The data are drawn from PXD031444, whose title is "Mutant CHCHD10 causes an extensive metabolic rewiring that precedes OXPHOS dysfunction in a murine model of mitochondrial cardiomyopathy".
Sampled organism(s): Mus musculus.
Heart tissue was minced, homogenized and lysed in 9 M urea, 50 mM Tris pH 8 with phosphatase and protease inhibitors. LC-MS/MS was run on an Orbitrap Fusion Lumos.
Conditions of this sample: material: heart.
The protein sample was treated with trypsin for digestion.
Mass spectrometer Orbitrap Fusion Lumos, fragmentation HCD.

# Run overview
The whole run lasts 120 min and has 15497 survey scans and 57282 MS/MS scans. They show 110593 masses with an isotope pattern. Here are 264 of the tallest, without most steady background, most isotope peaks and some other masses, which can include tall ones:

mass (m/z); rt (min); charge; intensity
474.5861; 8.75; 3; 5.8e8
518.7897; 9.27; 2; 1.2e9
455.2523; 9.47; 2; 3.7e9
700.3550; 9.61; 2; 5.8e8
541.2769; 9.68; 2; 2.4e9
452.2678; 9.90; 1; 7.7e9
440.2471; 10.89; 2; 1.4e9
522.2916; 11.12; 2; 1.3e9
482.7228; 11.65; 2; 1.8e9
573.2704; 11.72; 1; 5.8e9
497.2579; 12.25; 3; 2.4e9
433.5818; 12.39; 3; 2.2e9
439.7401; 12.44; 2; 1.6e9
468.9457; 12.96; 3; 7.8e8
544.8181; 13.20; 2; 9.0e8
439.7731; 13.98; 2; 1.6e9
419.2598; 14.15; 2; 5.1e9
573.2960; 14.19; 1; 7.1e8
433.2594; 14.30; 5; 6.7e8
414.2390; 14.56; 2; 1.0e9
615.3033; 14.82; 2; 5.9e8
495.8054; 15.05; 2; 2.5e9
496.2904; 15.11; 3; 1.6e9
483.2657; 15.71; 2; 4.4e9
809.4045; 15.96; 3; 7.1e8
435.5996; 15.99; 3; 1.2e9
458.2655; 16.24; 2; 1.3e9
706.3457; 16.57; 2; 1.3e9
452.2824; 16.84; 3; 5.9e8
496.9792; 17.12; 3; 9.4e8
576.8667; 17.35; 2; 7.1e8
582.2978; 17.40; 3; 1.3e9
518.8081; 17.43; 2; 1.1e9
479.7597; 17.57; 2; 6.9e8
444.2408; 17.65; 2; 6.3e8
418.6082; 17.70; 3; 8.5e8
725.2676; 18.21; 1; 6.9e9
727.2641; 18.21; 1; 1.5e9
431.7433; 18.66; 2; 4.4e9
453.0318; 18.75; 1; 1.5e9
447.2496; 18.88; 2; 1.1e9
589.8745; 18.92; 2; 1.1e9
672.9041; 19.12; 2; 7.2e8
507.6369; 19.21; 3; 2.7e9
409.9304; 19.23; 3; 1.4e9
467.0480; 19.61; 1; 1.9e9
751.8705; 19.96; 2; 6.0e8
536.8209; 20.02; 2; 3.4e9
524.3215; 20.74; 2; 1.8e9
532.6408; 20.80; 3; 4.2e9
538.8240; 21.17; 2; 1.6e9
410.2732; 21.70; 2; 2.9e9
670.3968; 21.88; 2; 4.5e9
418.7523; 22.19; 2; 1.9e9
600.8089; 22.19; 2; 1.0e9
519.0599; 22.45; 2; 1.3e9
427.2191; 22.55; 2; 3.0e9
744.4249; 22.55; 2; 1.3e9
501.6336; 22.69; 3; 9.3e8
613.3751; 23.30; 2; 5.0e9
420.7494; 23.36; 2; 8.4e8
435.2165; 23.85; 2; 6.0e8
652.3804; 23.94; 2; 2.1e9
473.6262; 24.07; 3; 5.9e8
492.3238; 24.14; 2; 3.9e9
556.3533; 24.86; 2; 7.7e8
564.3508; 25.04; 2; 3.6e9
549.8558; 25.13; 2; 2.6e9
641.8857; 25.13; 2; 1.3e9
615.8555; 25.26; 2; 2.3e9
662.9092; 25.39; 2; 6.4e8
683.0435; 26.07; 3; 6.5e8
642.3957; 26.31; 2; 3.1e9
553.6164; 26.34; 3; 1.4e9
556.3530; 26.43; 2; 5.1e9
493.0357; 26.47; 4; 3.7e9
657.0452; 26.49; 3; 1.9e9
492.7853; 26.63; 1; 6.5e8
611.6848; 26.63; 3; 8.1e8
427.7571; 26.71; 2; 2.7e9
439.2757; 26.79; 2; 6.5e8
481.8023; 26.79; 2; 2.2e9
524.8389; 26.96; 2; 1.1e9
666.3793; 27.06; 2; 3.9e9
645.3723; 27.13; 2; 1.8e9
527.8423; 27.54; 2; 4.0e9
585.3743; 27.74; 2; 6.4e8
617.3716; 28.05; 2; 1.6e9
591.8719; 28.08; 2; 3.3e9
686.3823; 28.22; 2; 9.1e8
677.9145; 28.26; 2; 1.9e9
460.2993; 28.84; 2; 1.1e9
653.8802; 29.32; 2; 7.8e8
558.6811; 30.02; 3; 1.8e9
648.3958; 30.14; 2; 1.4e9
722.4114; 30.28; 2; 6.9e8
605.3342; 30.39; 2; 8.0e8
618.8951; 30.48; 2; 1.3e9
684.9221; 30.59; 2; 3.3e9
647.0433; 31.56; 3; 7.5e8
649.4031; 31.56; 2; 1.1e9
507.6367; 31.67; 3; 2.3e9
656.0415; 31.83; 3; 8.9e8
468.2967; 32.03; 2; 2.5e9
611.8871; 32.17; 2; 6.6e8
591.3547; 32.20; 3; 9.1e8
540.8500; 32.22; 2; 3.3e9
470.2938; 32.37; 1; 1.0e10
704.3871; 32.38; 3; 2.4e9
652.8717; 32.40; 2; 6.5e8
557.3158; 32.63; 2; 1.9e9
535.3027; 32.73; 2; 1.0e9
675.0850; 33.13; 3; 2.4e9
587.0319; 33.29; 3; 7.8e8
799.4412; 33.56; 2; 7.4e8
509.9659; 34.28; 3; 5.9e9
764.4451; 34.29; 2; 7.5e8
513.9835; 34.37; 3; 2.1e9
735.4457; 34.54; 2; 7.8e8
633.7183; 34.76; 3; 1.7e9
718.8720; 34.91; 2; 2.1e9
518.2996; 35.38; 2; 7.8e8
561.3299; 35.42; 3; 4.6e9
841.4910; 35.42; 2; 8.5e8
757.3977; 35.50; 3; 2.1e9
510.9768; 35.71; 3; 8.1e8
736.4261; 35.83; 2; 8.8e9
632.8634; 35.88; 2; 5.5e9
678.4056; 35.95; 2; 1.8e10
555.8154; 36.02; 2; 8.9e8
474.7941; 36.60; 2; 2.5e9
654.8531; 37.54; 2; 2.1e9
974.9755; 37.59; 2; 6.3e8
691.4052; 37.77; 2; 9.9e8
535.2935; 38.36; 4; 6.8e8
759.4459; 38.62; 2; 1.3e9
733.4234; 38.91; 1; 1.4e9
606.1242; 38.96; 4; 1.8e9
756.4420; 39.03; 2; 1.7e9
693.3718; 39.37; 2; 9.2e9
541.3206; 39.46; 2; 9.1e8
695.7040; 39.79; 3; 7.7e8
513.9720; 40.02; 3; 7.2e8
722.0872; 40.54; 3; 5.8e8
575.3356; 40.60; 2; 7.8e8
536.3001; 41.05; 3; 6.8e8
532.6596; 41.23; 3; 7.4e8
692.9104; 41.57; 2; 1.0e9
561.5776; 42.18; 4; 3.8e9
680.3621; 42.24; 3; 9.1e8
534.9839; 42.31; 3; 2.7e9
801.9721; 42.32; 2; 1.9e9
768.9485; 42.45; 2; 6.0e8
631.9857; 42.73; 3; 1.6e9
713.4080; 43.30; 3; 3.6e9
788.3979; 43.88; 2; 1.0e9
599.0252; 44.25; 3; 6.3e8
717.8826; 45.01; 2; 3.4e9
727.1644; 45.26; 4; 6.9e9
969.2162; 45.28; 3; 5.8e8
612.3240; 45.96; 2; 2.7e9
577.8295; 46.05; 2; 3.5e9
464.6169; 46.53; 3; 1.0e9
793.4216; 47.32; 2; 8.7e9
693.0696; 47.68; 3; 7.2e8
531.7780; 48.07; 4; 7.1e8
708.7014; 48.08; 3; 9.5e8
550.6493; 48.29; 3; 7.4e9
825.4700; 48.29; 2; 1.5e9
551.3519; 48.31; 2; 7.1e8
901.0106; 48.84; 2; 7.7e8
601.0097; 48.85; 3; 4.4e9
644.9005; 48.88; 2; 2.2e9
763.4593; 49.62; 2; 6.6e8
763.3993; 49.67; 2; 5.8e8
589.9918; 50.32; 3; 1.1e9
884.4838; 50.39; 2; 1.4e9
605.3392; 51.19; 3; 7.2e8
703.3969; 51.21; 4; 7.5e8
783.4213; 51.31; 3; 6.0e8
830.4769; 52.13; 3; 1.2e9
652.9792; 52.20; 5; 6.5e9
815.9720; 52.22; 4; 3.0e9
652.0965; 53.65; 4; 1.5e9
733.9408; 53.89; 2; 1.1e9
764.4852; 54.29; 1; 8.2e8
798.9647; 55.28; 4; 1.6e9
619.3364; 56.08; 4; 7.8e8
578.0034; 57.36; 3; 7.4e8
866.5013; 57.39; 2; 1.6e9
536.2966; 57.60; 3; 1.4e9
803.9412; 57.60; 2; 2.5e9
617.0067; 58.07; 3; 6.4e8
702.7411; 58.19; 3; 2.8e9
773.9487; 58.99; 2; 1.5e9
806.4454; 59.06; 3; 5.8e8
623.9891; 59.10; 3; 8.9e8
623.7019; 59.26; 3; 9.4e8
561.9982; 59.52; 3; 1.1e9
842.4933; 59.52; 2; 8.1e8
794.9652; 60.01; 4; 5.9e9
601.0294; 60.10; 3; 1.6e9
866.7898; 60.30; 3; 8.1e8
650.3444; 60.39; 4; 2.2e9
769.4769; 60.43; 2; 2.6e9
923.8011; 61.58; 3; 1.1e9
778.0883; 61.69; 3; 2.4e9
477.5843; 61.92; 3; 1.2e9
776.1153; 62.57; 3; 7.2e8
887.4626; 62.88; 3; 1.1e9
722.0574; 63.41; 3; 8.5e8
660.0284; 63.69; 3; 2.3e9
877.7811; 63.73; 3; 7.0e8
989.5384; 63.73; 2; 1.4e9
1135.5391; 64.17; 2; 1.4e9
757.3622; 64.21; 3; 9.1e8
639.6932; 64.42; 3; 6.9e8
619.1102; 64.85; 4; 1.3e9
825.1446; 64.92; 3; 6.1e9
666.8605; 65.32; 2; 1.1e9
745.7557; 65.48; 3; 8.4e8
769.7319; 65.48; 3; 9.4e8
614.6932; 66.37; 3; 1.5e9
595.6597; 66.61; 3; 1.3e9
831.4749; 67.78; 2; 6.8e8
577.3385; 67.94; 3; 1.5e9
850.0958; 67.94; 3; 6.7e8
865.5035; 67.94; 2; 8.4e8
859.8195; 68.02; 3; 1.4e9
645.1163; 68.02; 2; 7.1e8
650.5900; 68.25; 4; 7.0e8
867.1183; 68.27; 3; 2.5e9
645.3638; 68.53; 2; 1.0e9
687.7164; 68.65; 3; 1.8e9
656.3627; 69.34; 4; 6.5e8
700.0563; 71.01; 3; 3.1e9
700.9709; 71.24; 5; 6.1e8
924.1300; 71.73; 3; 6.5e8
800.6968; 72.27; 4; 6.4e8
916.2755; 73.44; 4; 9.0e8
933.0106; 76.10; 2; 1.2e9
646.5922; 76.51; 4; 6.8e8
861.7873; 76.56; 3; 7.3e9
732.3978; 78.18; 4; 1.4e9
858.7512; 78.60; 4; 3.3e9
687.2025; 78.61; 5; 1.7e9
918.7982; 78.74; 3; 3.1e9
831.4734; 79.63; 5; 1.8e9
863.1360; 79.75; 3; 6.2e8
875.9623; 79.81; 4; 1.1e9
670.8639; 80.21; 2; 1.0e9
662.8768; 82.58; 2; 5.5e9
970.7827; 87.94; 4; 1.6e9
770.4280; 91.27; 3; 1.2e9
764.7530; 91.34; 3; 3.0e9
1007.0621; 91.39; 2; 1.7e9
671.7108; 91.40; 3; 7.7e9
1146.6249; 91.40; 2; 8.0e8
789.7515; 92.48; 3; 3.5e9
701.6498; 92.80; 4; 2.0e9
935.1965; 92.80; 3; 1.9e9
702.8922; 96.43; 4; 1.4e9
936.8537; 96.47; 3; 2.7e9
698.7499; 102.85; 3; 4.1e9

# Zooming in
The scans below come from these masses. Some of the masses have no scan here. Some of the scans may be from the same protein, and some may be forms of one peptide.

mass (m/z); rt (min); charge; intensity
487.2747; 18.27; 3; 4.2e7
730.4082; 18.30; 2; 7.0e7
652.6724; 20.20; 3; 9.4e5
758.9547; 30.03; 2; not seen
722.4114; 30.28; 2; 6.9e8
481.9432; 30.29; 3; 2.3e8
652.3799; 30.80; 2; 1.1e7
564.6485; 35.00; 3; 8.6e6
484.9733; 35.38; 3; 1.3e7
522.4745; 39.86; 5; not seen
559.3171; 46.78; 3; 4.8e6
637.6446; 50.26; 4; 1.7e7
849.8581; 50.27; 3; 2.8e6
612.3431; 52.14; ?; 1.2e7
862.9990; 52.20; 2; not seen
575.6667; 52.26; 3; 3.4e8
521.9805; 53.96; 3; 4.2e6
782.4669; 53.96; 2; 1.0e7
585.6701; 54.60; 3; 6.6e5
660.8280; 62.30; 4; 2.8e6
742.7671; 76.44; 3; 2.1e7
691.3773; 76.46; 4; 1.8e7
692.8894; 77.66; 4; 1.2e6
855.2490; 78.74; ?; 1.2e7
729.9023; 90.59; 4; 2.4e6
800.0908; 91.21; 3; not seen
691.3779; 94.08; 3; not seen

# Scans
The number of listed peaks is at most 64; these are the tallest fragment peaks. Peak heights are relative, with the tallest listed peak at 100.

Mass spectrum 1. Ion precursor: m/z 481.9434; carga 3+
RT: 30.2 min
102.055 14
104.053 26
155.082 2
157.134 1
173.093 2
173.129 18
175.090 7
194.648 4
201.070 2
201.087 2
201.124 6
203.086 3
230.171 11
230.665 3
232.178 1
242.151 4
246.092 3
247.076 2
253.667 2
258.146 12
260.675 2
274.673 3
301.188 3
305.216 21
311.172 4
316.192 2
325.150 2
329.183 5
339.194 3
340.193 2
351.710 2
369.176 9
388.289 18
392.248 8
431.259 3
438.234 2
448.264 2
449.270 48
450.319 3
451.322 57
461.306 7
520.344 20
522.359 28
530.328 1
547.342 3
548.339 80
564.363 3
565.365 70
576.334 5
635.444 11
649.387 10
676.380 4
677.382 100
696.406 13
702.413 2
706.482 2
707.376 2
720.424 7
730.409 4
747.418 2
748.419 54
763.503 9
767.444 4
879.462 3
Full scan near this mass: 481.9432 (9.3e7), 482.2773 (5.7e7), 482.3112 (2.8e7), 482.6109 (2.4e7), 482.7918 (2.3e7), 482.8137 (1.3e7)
Annotation:
ion	m/z
y1 +K(tmtpro)	451.322
y2 +N	565.365
y3 +M	696.406
y4 +A	767.444
b1 +(tmtpro)-S	392.248
b2 +G	449.270
b3 +V	548.339
b4 +E	677.382
b5 +A	748.419
b6 +M	879.462
y2-NH3^2	274.673
y3-NH3^2	340.193
b2-H2O	431.259
b3-H2O	530.328
b5-H2O	730.409
a3	520.344
a4	649.387
a5	720.424
internal EA-CO	173.093
internal AM-CO	175.090
internal EA	201.087
internal AM	203.086
internal MN	246.092
immonium E	102.055
immonium M	104.053
cleaved tag	305.216
Proposed peptide: (tmtpro)-SGVEAMNK(tmtpro)
P(correct): 0.99

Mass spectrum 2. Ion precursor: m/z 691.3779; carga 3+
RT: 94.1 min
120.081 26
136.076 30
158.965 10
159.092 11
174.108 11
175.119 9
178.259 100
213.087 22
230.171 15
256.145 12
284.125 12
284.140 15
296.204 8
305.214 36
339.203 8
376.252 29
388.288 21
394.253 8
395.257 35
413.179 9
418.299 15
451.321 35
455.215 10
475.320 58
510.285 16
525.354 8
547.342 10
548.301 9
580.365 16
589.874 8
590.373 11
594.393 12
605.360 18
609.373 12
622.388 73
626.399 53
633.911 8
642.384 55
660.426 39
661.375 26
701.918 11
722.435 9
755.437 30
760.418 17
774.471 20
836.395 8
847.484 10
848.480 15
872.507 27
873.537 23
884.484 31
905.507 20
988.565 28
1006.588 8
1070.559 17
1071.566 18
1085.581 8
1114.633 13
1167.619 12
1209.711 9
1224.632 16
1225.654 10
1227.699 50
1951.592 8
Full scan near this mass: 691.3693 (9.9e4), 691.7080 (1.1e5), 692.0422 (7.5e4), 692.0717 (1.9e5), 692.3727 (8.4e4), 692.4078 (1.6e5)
Annotation:
ion	m/z
y1 +R	175.119
y5	626.399
y6 +E	755.437
y7 +E	884.484
y8 +W	1070.559
y9 +P	1167.619
y10 +G	1224.632
b1 +(tmtpro)-A	376.252
b2 +V	475.320
b3 +F	622.388
b5 +PE	848.480
b6 +G	905.507
y5-NH3	609.373
a3	594.393
internal PEG	284.125
internal PLQ	339.203
internal PWE	413.179
immonium F	120.081
immonium W	159.092
cleaved tag	305.214
y8+i	1071.566
Proposed peptide: (tmtpro)-AVFPEGPWEEPLQLR
P(correct): 0.99

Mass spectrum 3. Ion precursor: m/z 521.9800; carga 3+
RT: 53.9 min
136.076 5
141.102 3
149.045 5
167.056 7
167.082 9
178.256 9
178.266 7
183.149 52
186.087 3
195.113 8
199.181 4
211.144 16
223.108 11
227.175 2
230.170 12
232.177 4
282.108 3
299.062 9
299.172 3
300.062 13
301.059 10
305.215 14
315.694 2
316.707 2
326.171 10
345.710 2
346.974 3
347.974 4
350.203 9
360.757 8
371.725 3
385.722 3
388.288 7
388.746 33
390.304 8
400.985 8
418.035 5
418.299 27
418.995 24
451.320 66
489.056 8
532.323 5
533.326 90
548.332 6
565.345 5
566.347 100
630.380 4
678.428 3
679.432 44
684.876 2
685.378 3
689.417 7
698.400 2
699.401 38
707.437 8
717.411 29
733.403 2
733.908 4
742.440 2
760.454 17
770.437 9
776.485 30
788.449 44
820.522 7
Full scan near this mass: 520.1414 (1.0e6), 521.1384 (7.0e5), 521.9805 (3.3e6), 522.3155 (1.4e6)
Annotation:
ion	m/z
y1 +K(tmtpro)	451.320
y2 +D	566.347
y3 +L	679.432
y4 +P	776.485
y4^2	388.746
b1 +(tmtpro)-I	418.299
b2 +D	533.326
b3 +P	630.380
b4 +S	717.411
b5 +A	788.449
y2-H2O	548.332
b4-H2O	699.401
b5-H2O	770.437
a1	390.304
a4	689.417
a5	760.454
internal PL-CO	183.149
internal PL	211.144
internal PLD	326.171
cleaved tag	305.215
Proposed peptide: (tmtpro)-IDPSAPLDK(tmtpro)
P(correct): 0.99

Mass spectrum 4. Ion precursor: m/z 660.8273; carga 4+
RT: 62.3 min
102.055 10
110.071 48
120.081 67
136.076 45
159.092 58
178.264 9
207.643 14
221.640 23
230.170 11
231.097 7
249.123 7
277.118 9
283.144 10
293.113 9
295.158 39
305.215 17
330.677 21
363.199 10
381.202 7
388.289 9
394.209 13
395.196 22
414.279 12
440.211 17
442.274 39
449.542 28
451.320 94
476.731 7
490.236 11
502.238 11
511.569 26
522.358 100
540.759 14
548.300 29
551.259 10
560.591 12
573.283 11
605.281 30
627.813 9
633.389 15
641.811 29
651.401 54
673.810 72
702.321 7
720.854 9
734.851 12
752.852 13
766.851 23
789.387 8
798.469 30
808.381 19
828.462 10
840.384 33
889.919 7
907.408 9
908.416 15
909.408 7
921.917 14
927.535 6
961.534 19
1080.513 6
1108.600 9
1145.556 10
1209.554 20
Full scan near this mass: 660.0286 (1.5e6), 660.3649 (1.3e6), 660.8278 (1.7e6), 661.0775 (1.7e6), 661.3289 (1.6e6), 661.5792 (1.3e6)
Annotation:
ion	m/z
y1 +K(tmtpro)	451.320
y2 +A	522.358
y3 +E	651.401
y4 +F	798.469
y5 +Y	961.534
y6 +F	1108.600
b1 +(tmtpro)-H	442.274
b1^2	221.640
b2^2 +M(ox)	295.158
b3^2 +A	330.677
b4 +E	789.387
b4^2	395.196
b5^2 +Y	476.731
b6 +Q	1080.513
b6^2	540.759
b7 +E	1209.554
b7^2	605.281
b8^2 +H	673.810
b8^3	449.542
b9^2 +W	766.851
b9^3	511.569
b10^2 +F	840.384
b10^3	560.591
b11^2 +Y	921.917
y3-H2O	633.389
b7-CH4SO	1145.556
a1	414.279
internal FE-CO	249.123
internal FE	277.118
internal EY	293.113
immonium E	102.055
immonium H	110.071
immonium F	120.081
immonium Y	136.076
immonium W	159.092
cleaved tag	305.215
Proposed peptide: (tmtpro)-HM(ox)AEYQEHWFYFEAK(tmtpro)
P(correct): 0.99

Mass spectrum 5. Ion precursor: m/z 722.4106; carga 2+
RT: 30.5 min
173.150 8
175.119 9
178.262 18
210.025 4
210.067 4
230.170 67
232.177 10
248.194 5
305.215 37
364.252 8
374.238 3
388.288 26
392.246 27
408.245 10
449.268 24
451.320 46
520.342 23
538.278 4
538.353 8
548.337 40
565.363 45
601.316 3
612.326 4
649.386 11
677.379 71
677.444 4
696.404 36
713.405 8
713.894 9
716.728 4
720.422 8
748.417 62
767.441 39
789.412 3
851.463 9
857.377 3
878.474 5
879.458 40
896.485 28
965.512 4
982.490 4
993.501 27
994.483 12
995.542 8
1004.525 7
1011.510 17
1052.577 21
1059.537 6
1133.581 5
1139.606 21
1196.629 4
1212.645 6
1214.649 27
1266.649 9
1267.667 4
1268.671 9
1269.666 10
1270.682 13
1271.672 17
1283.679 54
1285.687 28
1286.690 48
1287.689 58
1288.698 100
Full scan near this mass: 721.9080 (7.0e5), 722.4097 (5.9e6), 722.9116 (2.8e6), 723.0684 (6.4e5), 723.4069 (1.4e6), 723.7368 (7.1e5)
The same neutral mass as scan 1, at another charge and at about the same time. Recurring here: scan 1's b3, b4, b5, b6, y1, y2, y3 and y4.
Annotation:
ion	m/z
y1 +K(tmtpro)	451.320
y2 +N	565.363
y3 +M	696.404
y4 +A	767.441
y5 +E	896.485
y7 +GV	1052.577
b1 +(tmtpro)-S	392.246
b2 +G	449.268
b3 +V	548.337
b4 +E	677.379
b5 +A	748.417
b6 +M	879.458
b7 +N	993.501
y5-H2O	878.474
a1	364.252
a3	520.342
a4	649.386
a5	720.422
a6	851.463
a7	965.512
prec-H2O^2	713.405
prec-NH3^2	713.894
cleaved tag	305.215
Proposed peptide: (tmtpro)-SGVEAMNK(tmtpro)
P(correct): 0.99

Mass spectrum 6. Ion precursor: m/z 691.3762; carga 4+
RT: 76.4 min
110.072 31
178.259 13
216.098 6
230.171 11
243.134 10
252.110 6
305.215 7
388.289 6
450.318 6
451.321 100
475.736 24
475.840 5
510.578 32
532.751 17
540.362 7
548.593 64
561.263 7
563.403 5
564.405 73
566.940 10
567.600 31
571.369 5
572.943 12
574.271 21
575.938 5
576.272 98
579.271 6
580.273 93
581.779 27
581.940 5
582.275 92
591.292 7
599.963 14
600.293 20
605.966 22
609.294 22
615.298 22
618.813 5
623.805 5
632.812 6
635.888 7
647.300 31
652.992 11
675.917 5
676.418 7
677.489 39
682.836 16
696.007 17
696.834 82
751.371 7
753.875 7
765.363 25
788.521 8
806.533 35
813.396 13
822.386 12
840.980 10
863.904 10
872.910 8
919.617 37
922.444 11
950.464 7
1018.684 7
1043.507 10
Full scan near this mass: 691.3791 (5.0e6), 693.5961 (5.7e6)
Annotation:
ion	m/z
y1 +K(tmtpro)	451.321
y2 +I	564.405
y3 +L	677.489
y4 +E	806.533
y5 +L	919.617
y6 +V	1018.684
b2 +(tmtpro)-C(cam)D	580.273
b5 +VRD	950.464
b5^2	475.736
b7^2 +PD	581.779
b8^2 +M	647.300
b9^2 +V	696.834
b10^2 +H	765.363
b10^3	510.578
b11^2 +N	822.386
b11^3	548.593
b12^2 +T	872.910
b12^3	582.275
b13^2 +V	922.444
b13^3	615.298
b14^3 +L	652.992
b15^2 +E	1043.507
b15^3	696.007
y4-H2O	788.521
b12-H2O^2	863.904
internal NT	216.098
internal LE	243.134
internal HN	252.110
immonium H	110.072
cleaved tag	305.215
Proposed peptide: (tmtpro)-C(cam)DVRDPDMVHNTVLELIK(tmtpro)
P(correct): 0.99

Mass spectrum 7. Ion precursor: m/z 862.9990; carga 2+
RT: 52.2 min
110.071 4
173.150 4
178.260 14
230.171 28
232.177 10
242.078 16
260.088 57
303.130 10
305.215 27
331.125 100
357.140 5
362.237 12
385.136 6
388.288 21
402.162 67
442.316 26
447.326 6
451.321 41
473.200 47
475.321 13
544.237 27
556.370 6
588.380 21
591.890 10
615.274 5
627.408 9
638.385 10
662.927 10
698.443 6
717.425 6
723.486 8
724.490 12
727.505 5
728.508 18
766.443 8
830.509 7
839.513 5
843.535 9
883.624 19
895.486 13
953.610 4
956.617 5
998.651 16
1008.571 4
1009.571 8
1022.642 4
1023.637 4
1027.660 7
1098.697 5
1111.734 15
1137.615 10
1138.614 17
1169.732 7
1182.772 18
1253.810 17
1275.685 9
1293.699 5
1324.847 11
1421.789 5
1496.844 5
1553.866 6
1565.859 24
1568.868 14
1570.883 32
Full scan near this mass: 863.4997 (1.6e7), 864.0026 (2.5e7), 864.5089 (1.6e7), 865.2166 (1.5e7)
Annotation:
ion	m/z
y1 +K(tmtpro)	451.321
y2 +H	588.380
y3 +E	717.425
y4 +L	830.509
b1 +(tmtpro)-G	362.237
b2 +L	475.321
b3 +Y	638.385
b4 +Q	766.443
b5 +E	895.486
b6 +L	1008.571
b7 +E	1137.615
a2	447.326
immonium H	110.071
cleaved tag	305.215
Proposed peptide: (tmtpro)-GLYQELEHK(tmtpro)
P(correct): 0.99

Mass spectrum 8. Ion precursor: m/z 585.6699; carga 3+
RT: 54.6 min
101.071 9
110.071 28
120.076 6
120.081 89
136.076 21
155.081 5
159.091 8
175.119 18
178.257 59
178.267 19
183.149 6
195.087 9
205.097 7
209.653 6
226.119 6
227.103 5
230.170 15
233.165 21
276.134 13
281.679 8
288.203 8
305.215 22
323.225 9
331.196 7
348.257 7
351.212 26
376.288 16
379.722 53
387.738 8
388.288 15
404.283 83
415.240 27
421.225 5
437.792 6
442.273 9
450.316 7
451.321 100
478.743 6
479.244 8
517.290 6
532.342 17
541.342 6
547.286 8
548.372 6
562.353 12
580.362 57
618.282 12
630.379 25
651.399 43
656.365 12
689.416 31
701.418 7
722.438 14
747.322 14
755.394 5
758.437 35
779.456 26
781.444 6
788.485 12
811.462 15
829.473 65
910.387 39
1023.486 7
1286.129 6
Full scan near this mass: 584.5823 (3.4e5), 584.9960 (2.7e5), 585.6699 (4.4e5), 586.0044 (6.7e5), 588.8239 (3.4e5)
Annotation:
ion	m/z
y1 +K(tmtpro)	451.321
y2 +E	580.362
y3 +A	651.399
y4 +A	722.438
y5 +G	779.456
b1 +(tmtpro)-V	404.283
b3 +PE	630.379
b4 +A	701.418
b5 +G	758.437
b6 +A	829.473
y2-H2O	562.353
y2-H2O^2	281.679
b6-H2O	811.462
a1	376.288
internal FG	205.097
internal PE	227.103
internal GAF	276.134
immonium F	120.081
cleaved tag	305.215
Proposed peptide: (tmtpro)-VPEAGAFGAAEK(tmtpro)
P(correct): 0.99

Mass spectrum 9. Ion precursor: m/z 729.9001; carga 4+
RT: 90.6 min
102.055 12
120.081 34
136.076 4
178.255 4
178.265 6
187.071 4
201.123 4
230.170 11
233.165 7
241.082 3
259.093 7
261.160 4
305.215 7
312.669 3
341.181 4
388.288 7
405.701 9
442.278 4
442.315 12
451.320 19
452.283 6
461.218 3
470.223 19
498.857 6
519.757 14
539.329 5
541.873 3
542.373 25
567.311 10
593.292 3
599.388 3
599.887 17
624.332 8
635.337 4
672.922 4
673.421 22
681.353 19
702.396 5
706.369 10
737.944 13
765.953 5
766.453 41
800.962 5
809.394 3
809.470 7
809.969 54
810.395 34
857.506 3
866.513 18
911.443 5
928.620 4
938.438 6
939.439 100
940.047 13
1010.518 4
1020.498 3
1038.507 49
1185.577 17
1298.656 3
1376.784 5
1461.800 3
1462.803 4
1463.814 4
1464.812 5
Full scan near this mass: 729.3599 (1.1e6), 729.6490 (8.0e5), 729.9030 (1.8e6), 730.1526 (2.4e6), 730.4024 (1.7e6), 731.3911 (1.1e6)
Annotation:
ion	m/z
y1 +K(tmtpro)	451.320
y2^2 +K(tmtpro)	442.315
y3^2 +L	498.857
y4^2 +S	542.373
y5^2 +N(deam)	599.887
y6^2 +F	673.421
y7^2 +E	737.944
y8^2 +G	766.453
y9^2 +S	809.969
y10^2 +L	866.513
y11^2 +F	940.047
b1 +(tmtpro)-F	452.283
b2 +D	567.311
b3 +G	624.332
b4 +G	681.353
b5 +E	810.395
b6 +E	939.439
b7 +V	1038.507
b8 +F	1185.577
b9 +L	1298.656
y9-H2O^2	800.962
y10-H2O^2	857.506
b7-H2O	1020.498
a6	911.443
a7	1010.518
internal GE	187.071
internal LS	201.123
internal FL-CO	233.165
internal EE-H2O	241.082
internal EE	259.093
internal FL	261.160
immonium E	102.055
immonium F	120.081
cleaved tag	305.215
Proposed peptide: (tmtpro)-FDGGEEVFLSGEFN(deam)SLK(tmtpro)K(tmtpro)
P(correct): 0.98

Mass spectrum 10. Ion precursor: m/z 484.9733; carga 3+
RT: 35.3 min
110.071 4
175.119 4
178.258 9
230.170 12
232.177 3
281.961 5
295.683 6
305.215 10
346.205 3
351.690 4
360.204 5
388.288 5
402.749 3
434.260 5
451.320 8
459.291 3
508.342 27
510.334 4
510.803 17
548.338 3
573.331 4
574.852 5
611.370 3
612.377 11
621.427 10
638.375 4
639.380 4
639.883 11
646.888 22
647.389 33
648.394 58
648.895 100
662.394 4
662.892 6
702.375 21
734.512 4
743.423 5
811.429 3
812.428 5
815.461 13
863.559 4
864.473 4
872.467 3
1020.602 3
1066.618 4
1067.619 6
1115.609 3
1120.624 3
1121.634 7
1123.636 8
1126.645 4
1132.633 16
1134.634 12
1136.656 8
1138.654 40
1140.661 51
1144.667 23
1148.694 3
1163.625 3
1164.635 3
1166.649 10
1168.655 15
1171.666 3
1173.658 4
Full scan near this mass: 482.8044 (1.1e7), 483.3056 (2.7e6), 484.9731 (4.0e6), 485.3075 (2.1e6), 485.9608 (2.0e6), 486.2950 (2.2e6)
Annotation:
ion	m/z
y1 +K(tmtpro)	451.320
y2 +G	508.342
y3 +L	621.427
y4 +L	734.512
y5 +E	863.559
y6^2 +R	510.334
b1 +(tmtpro)-E	434.260
b2^2 +R	295.683
b3^2 +E	360.204
b2-NH3	573.331
b3-NH3	702.375
b3-NH3^2	351.690
b4-NH3	815.461
cleaved tag	305.215
Proposed peptide: (tmtpro)-ERELLGK(tmtpro)
P(correct): 0.99

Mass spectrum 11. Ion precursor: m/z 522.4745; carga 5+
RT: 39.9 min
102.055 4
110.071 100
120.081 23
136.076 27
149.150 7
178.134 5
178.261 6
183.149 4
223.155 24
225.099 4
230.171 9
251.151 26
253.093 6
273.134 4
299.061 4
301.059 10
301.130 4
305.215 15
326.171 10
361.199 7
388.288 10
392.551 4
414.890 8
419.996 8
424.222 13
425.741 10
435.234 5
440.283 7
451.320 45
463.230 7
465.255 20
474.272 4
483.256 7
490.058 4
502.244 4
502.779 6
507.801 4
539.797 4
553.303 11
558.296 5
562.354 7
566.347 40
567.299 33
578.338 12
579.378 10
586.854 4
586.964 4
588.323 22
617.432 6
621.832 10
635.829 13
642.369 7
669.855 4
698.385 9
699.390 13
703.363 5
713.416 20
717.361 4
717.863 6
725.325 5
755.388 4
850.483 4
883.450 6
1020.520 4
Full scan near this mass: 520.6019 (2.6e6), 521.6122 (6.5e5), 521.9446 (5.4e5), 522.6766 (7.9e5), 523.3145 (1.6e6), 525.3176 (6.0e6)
Annotation:
ion	m/z
y1 +K(tmtpro)	451.320
y2 +D	566.347
y3 +F	713.416
y4 +H	850.483
y4^2	425.741
y5^2 +D	483.256
y6^2 +L	539.797
y7^2 +P	588.323
y7^3	392.551
y8^2 +Y	669.855
b5^2	474.272
b6^2 +G	502.779
b7^2 +E	567.299
b8^2 +H	635.829
b8^3	424.222
b9^2 +Y	717.361
b12^3 +PLD	586.964
b7-H2O^2	558.296
internal DH-CO	225.099
internal DH	253.093
internal HY-CO	273.134
internal HY	301.130
internal PLD	326.171
internal PLDH	463.230
internal PLDHFD	725.325
immonium E	102.055
immonium H	110.071
immonium F	120.081
immonium Y	136.076
cleaved tag	305.215
b9^2+i	717.863
Proposed peptide: (tmtpro)-HLQTYGEHYPLDHFDK(tmtpro)
P(correct): 0.99

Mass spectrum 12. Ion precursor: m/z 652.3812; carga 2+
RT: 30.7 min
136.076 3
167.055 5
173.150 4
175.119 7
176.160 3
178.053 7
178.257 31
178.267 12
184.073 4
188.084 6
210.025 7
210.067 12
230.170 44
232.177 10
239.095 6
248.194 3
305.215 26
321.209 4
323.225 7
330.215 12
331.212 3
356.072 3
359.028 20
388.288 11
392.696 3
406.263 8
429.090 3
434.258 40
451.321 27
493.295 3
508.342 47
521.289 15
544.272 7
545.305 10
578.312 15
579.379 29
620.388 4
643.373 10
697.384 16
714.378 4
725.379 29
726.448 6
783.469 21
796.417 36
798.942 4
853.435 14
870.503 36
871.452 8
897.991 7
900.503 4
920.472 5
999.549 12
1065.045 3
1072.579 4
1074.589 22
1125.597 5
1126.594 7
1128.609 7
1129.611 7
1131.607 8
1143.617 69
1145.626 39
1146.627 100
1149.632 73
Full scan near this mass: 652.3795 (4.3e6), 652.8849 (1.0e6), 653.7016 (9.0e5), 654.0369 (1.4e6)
Annotation:
ion	m/z
y1 +K(tmtpro)	451.321
y2 +G	508.342
y3 +A	579.379
y4 +F	726.448
y5 +G	783.469
y6 +S	870.503
b1 +(tmtpro)-E	434.258
b2 +S	521.289
b3 +G	578.312
b4 +F	725.379
b5 +A	796.417
b6 +G	853.435
a1	406.263
a2	493.295
a4	697.384
prec-H2O^2	643.373
cleaved tag	305.215
Proposed peptide: (tmtpro)-ESGFAGK(tmtpro)
P(correct): 0.99

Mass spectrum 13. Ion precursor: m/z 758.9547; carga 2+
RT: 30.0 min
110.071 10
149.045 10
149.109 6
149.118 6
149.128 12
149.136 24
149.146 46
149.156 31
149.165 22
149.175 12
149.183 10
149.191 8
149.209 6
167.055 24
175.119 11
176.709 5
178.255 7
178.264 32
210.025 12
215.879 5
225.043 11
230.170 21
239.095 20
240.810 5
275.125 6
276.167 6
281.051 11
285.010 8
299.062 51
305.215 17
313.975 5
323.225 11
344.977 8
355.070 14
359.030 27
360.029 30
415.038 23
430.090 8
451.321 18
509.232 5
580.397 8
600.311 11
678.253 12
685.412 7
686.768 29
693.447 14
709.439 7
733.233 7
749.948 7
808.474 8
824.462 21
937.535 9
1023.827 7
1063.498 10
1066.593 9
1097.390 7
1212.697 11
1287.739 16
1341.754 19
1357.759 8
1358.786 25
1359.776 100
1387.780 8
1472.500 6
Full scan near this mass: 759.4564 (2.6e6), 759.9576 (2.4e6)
Annotation:
ion	m/z
y1 +K(tmtpro)	451.321
y3 +LE	693.447
y4 +D	808.474
b4	709.439
b5 +D	824.462
b6 +L	937.535
b7 +E	1066.593
prec-H2O^2	749.948
immonium H	110.071
cleaved tag	305.215
Proposed peptide: (tmtpro)-VHAPDLEK(tmtpro)
P(correct): 0.90

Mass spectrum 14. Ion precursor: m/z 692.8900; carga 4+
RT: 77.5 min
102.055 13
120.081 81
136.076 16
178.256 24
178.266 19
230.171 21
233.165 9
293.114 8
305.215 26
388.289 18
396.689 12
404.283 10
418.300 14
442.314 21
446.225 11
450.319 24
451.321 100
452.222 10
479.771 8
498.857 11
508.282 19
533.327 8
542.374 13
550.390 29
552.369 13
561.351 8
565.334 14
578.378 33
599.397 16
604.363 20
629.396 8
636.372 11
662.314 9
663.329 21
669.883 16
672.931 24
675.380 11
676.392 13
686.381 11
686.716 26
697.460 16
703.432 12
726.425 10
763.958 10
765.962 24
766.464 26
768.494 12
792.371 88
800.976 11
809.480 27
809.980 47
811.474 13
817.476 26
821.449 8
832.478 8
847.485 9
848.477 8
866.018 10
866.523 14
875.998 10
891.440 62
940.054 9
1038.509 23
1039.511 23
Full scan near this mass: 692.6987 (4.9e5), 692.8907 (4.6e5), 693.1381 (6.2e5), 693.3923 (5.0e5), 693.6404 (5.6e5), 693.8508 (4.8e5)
Compared with scan 9, the neutral mass is about 148.04 Da lighter. Recurring here: that scan's y1, y2^2, y3^2 and y4^2. Shifted by that mass, divided by the ion's charge: scan 9's y6^2 to 599.397 (y5^2 here), y11^2 to 866.018 (y10^2 here).
Annotation:
ion	m/z
y1 +K(tmtpro)	451.321
y2^2 +K(tmtpro)	442.314
y3^2 +L	498.857
y4^2 +S	542.374
y5^2 +N	599.397
y6^2 +F	672.931
y8^2 +GE	765.962
y9^2 +S	809.480
y10^2 +L	866.018
b4	663.329
b5 +E	792.371
b6 +V	891.440
b7 +F	1038.509
immonium E	102.055
immonium F	120.081
cleaved tag	305.215
y8^2+i	766.464
y9^2+i	809.980
y10^2+i	866.523
b7+i	1039.511
Proposed peptide: (tmtpro)-DGGEEVFLSGEFNSLK(tmtpro)K(tmtpro)
P(correct): 0.99

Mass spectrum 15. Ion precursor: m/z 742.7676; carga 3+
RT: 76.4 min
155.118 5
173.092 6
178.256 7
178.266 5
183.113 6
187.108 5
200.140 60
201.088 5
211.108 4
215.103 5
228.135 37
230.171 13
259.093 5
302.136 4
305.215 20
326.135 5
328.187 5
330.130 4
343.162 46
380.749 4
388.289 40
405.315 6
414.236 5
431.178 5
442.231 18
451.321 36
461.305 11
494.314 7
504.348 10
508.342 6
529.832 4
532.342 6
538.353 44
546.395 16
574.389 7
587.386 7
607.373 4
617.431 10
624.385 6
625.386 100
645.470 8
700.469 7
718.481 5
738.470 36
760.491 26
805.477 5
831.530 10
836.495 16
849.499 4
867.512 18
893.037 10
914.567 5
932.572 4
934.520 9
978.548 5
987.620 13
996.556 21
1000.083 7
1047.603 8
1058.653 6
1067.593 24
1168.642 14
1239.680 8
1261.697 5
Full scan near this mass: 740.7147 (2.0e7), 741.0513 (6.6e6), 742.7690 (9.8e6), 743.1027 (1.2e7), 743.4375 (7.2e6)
Annotation:
ion	m/z
y1 +K(tmtpro)	451.321
y2 +S	538.353
y3 +S	625.386
y4 +I	738.470
y5 +E	867.512
y6 +E	996.556
y7 +A	1067.593
y8 +T	1168.642
y9 +A	1239.680
y10^2 +K(tmtpro)	836.495
y11^2 +L	893.037
y13^2 +DV	1000.083
b2 +NI	228.135
b3 +D	343.162
b4 +V	442.231
b6 +LK(tmtpro)	987.620
b6^2	494.314
b7 +A	1058.653
b7^2	529.832
y3-H2O	607.373
y5-H2O	849.499
y6-H2O	978.548
b2-NH3	211.108
b3-NH3	326.135
a2	200.140
a4	414.236
internal AT	173.092
internal DV-CO	187.108
internal AE	201.088
internal DV	215.103
internal EE	259.093
internal TAE	302.136
internal IDV	328.187
internal AEE	330.130
internal TAEE	431.178
internal K(tmtpro)A	504.348
internal LK(tmtpro)	546.395
internal LK(tmtpro)A	617.431
internal LK(tmtpro)AT	718.481
internal DVLK(tmtpro)	760.491
cleaved tag	305.215
Proposed peptide: NIDVLK(tmtpro)ATAEEISSK(tmtpro)
P(correct): 0.99

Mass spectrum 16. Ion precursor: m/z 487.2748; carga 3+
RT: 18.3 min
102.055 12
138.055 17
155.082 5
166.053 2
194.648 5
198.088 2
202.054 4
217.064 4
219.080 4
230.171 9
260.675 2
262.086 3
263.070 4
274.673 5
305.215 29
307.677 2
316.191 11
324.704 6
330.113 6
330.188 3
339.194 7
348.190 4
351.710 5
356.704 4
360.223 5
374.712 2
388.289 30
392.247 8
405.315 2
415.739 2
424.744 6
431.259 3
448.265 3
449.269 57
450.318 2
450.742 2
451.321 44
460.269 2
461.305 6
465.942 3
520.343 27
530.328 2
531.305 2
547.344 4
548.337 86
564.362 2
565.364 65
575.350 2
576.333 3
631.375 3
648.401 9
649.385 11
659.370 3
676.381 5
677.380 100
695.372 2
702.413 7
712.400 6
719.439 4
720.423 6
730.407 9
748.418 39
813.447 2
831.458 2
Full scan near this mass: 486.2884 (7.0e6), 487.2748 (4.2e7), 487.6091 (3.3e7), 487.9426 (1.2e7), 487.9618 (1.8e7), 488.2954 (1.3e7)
Relative to scan 1, the neutral mass is about 15.99 Da heavier. Recurring here: scan 1's b1, b2, b3, b4, b5, y1 and y2. Moved by the same mass: that scan's y3 to 712.400.
Annotation:
ion	m/z
y1 +K(tmtpro)	451.321
y2 +N	565.364
y3 +M(ox)	712.400
y3^2	356.704
b1 +(tmtpro)-S	392.247
b2 +G	449.269
b3 +V	548.337
b4 +E	677.380
b5 +A	748.418
y2-NH3^2	274.673
y3-CH4SO	648.401
y3-NH3	695.372
y3-CH4SO^2	324.704
y3-NH3^2	348.190
y4-CH4SO	719.439
b2-H2O	431.259
b3-H2O	530.328
b4-H2O	659.370
b5-H2O	730.407
b6-CH4SO	831.458
a3	520.343
a4	649.385
a5	720.423
prec-CH4SO^3	465.942
internal AM(ox)	219.080
internal M(ox)N	262.086
immonium E	102.055
cleaved tag	305.215
Proposed peptide: (tmtpro)-SGVEAM(ox)NK(tmtpro)
P(correct): 0.99

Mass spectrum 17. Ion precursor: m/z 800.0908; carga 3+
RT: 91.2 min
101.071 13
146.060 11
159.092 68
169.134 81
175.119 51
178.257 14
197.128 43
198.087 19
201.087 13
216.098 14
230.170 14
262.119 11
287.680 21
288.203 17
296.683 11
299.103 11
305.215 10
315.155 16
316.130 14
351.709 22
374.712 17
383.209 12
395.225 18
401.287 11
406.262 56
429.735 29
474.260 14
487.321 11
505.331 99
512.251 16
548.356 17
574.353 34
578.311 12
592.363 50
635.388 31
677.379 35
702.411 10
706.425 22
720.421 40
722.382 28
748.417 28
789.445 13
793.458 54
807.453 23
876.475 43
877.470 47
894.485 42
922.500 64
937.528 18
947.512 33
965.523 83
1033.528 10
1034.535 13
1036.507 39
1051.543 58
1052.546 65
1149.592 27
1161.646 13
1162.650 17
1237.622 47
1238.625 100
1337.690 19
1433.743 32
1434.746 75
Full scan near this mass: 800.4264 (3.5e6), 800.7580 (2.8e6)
Annotation:
ion	m/z
y1 +R	175.119
y2 +I	288.203
y3 +L	401.287
y4 +F	548.356
y5 +S	635.388
y6 +A	706.425
y7 +S	793.458
y8 +E	922.500
y9 +E	1051.543
y10 +W	1237.622
y12 +PV	1433.743
b1 +(tmtpro)-T	406.262
b2 +V	505.331
b3 +S	592.363
b4 +Q	720.421
b5 +S	807.453
b6 +S	894.485
b7 +A	965.523
b9 +PV	1161.646
y9-H2O	1033.528
b2-H2O	487.321
b3-H2O	574.353
b4-H2O	702.411
b5-H2O	789.445
b6-H2O	876.475
b7-H2O	947.512
a7	937.528
internal PV-CO	169.134
internal PV	197.128
internal SQ-H2O	198.087
internal SQ	216.098
internal WE	316.130
internal PVW	383.209
internal PVWE	512.251
immonium Q	101.071
immonium W	159.092
cleaved tag	305.215
y9-H2O+i	1034.535
y9+i	1052.546
b9+i	1162.650
Proposed peptide: (tmtpro)-TVSQSSAPVWEESASFLIR
P(correct): 0.99

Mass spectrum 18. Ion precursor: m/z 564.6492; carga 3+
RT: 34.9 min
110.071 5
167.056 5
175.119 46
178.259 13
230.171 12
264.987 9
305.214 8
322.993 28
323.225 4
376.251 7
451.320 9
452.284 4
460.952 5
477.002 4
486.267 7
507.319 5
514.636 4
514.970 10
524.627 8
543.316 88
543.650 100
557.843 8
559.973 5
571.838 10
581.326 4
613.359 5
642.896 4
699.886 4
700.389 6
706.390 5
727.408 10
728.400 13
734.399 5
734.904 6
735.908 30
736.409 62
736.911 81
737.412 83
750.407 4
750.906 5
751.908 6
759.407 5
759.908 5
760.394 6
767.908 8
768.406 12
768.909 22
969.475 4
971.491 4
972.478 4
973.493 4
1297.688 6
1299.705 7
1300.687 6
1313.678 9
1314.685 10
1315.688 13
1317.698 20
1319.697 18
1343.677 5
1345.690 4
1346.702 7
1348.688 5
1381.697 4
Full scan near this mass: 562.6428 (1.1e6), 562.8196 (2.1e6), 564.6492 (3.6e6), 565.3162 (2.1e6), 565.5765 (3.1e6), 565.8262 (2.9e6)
Annotation:
ion	m/z
y1 +R	175.119
b1 +(tmtpro)-F	452.284
b2 +E	581.326
b3^2 +K(tmtpro)	507.319
b4^2 +E	571.838
b7^2 +M(ox)ID	759.407
y4-CH4SO	486.267
b7-H2O^2	750.407
b7-NH3^2	750.906
prec-CH4SO^3	543.316
cleaved tag	305.214
prec-CH4SO^3+i	543.650
b7^2+i	759.908
Proposed peptide: (tmtpro)-FEK(tmtpro)EM(ox)IDR
P(correct): 0.90

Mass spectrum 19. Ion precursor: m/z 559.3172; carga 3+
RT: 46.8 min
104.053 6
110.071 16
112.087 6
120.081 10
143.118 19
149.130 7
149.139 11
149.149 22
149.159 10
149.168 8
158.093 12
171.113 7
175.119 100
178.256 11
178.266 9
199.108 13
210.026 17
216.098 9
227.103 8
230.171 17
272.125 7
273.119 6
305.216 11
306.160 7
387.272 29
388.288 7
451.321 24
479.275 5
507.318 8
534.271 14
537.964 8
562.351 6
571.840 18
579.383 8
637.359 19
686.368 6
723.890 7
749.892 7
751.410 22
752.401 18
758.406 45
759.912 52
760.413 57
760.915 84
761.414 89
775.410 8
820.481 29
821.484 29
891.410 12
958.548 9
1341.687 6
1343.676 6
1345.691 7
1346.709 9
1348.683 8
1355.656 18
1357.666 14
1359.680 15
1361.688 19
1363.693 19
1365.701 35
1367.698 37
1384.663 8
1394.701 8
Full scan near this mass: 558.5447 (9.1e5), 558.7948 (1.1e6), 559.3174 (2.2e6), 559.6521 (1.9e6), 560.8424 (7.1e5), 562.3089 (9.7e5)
Against scan 18, the neutral mass is about 16.00 Da lighter. Recurring here: that scan's b3^2, b4^2 and y1. Moved by the same mass, divided by the ion's charge: scan 18's b7^2 to 751.410.
Annotation:
ion	m/z
y1 +R	175.119
y4 +MID	534.271
b3^2 +(tmtpro)-FEK(tmtpro)	507.318
b4^2 +E	571.840
b5^2 +M	637.359
b7^2 +ID	751.410
y1-NH3	158.093
y2-NH3	273.119
immonium M	104.053
immonium R-NH3	112.087
immonium F	120.081
cleaved tag	305.216
Proposed peptide: (tmtpro)-FEK(tmtpro)EMIDR
P(correct): 0.99

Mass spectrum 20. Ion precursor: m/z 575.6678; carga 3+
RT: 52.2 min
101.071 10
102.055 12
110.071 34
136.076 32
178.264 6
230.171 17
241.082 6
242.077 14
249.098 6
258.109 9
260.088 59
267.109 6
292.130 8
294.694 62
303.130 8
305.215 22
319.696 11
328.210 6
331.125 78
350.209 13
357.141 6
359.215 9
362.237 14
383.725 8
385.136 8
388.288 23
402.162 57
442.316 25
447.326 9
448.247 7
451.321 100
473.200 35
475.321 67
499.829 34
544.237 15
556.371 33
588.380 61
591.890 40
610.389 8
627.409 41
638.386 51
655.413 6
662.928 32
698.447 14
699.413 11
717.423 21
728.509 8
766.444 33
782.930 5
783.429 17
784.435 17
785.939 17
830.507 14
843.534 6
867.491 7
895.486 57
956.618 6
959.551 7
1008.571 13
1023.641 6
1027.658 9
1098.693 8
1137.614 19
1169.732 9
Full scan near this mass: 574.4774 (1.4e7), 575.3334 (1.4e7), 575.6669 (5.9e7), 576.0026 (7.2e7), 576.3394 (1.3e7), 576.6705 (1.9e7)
The same neutral mass as scan 7, at another charge and at about the same time. Shared peaks include scan 7's b4, b5, b6, b7, y1, y2, y3 and y4.
Annotation:
ion	m/z
y1 +K(tmtpro)	451.321
y2 +H	588.380
y2^2	294.694
y3 +E	717.423
y3^2	359.215
y4 +L	830.507
y5 +E	959.551
b1 +(tmtpro)-G	362.237
b2 +L	475.321
b3 +Y	638.386
b4 +Q	766.444
b5 +E	895.486
b6 +L	1008.571
b7 +E	1137.614
y3-H2O	699.413
y3-H2O^2	350.209
a2	447.326
a3	610.389
a5	867.491
internal EH-H2O	249.098
internal QE	258.109
internal EH	267.109
internal YQ	292.130
immonium Q	101.071
immonium E	102.055
immonium H	110.071
immonium Y	136.076
cleaved tag	305.215
Proposed peptide: (tmtpro)-GLYQELEHK(tmtpro)
P(correct): 0.99

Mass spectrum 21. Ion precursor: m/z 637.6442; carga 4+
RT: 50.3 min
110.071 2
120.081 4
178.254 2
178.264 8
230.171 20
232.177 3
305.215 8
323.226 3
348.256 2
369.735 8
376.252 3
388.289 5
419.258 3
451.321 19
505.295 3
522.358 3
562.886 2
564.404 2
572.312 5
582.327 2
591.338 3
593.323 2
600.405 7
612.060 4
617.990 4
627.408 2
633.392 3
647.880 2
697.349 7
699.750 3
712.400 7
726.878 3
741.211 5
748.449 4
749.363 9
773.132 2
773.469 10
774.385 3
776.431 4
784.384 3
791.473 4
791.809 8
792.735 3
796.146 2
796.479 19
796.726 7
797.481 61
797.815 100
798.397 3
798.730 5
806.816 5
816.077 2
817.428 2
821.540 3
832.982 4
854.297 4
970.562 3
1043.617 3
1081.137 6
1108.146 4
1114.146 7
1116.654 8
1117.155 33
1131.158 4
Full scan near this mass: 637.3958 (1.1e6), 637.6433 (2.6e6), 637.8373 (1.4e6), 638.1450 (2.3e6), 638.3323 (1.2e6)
Annotation:
ion	m/z
y1 +K(tmtpro)	451.321
y4^2 +QIK(tmtpro)	562.886
y5^2 +E	627.408
y7^3 +K(tmtpro)L	600.405
b1 +(tmtpro)-A	376.252
b2 +E	505.295
b4 +ED	749.363
b5^2 +K(tmtpro)	591.338
b6^2 +L	647.880
b7^2 +E	712.400
b8^2 +Q	776.431
b10^3 +IK(tmtpro)	699.750
b5-H2O^2	582.327
a1	348.256
prec-NH3^4	633.392
cleaved tag	305.215
Proposed peptide: (tmtpro)-AEEDK(tmtpro)LEQIK(tmtpro)K(tmtpro)
P(correct): 0.99

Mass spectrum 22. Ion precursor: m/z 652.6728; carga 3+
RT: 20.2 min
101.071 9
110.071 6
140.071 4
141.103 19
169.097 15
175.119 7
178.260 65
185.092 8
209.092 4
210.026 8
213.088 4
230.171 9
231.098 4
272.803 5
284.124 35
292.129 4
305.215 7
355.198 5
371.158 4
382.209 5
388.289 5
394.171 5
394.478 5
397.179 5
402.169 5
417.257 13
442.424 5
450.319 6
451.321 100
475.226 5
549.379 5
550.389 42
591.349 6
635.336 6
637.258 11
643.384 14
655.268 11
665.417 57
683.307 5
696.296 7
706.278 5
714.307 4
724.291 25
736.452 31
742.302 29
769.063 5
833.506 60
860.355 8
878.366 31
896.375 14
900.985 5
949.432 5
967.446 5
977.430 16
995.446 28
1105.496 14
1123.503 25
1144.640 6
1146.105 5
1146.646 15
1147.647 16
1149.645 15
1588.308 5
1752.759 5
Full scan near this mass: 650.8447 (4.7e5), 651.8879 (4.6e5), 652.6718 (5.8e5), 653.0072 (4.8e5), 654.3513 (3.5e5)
Annotation:
ion	m/z
y1 +K(tmtpro)	451.321
y2 +V	550.389
y3 +D	665.417
y4 +A	736.452
y5 +P	833.506
y5^2	417.257
b2 +ET	231.098
b6	655.268
b7 +S	742.302
b9 +PG	896.375
b10 +V	995.446
b11 +Q	1123.503
b2-H2O	213.088
b4-H2O	371.158
b6-H2O	637.258
b7-H2O	724.291
b9-H2O	878.366
b10-H2O	977.430
b11-H2O	1105.496
a7	714.307
a10	967.446
internal PA-CO	141.103
internal PA	169.097
internal SP	185.092
internal PAD	284.124
internal PGVQ	382.209
immonium Q	101.071
immonium H	110.071
cleaved tag	305.215
Proposed peptide: ETGTEHSPGVQPADVK(tmtpro)
P(correct): 0.99

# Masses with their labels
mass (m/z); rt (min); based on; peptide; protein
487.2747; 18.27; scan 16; (tmtpro)-SGVEAM(ox)NK(tmtpro); Decr1
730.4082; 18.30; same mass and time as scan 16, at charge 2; (tmtpro)-SGVEAM(ox)NK(tmtpro); Decr1
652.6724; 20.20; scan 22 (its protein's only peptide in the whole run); ETGTEHSPGVQPADVK(tmtpro); Aamdc (rests on one peptide)
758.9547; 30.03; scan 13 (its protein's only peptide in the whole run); (tmtpro)-VHAPDLEK(tmtpro); Nxf3 (rests on one peptide)
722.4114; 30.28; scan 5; (tmtpro)-SGVEAMNK(tmtpro); Decr1
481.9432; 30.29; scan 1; (tmtpro)-SGVEAMNK(tmtpro); Decr1
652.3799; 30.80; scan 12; (tmtpro)-ESGFAGK(tmtpro); Gmps
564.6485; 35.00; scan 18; (tmtpro)-FEK(tmtpro)EM(ox)IDR; Decr1
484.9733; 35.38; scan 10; (tmtpro)-ERELLGK(tmtpro); Esyt1
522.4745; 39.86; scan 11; (tmtpro)-HLQTYGEHYPLDHFDK(tmtpro); a variant or close relative of Bckdha
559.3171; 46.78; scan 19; (tmtpro)-FEK(tmtpro)EMIDR; Decr1
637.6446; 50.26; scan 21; (tmtpro)-AEEDK(tmtpro)LEQIK(tmtpro)K(tmtpro); P4ha1
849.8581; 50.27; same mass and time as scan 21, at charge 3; (tmtpro)-AEEDK(tmtpro)LEQIK(tmtpro)K(tmtpro); P4ha1
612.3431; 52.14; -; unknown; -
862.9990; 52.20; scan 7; (tmtpro)-GLYQELEHK(tmtpro); Adprhl1
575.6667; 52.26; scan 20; (tmtpro)-GLYQELEHK(tmtpro); Adprhl1
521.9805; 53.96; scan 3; (tmtpro)-IDPSAPLDK(tmtpro); Adh5
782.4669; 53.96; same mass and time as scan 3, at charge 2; (tmtpro)-IDPSAPLDK(tmtpro); Adh5
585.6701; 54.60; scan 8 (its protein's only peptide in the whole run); (tmtpro)-VPEAGAFGAAEK(tmtpro); Tnip1 (rests on one peptide)
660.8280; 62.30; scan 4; (tmtpro)-HM(ox)AEYQEHWFYFEAK(tmtpro); Adprhl1
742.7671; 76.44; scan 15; NIDVLK(tmtpro)ATAEEISSK(tmtpro); Decr1
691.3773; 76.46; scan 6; (tmtpro)-C(cam)DVRDPDMVHNTVLELIK(tmtpro); Decr1
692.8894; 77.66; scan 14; (tmtpro)-DGGEEVFLSGEFNSLK(tmtpro)K(tmtpro); Decr1
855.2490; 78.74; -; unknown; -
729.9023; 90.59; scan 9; (tmtpro)-FDGGEEVFLSGEFN(deam)SLK(tmtpro)K(tmtpro); Decr1
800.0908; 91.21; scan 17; (tmtpro)-TVSQSSAPVWEESASFLIR; Esyt1
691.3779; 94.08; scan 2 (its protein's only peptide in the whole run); (tmtpro)-AVFPEGPWEEPLQLR; Arap1 (rests on one peptide)

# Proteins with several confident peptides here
- Scans 1, 5, 6, 9, 14, 15, 16, 18 and 19: 6 peptides of 2,4-dienoyl-CoA reductase [(3E)-enoyl-CoA-producing], mitochondrial (Decr1, Q9CQ62). These scans cover residues 92-106, 116-133, 215-222, 258-265 and 299-316 of its 335 residues.
- Scans 4, 7 and 20: 2 peptides of Inactive ADP-ribosyltransferase ARH2 (Adprhl1, Q8BGK2). These scans cover residues 212-226 and 327-335 of its 353 residues.
- Scans 10 and 17: 2 peptides of Extended synaptotagmin-1 (Esyt1, Q3U7R1). These scans cover residues 823-841 and 1057-1063 of its 1092 residues.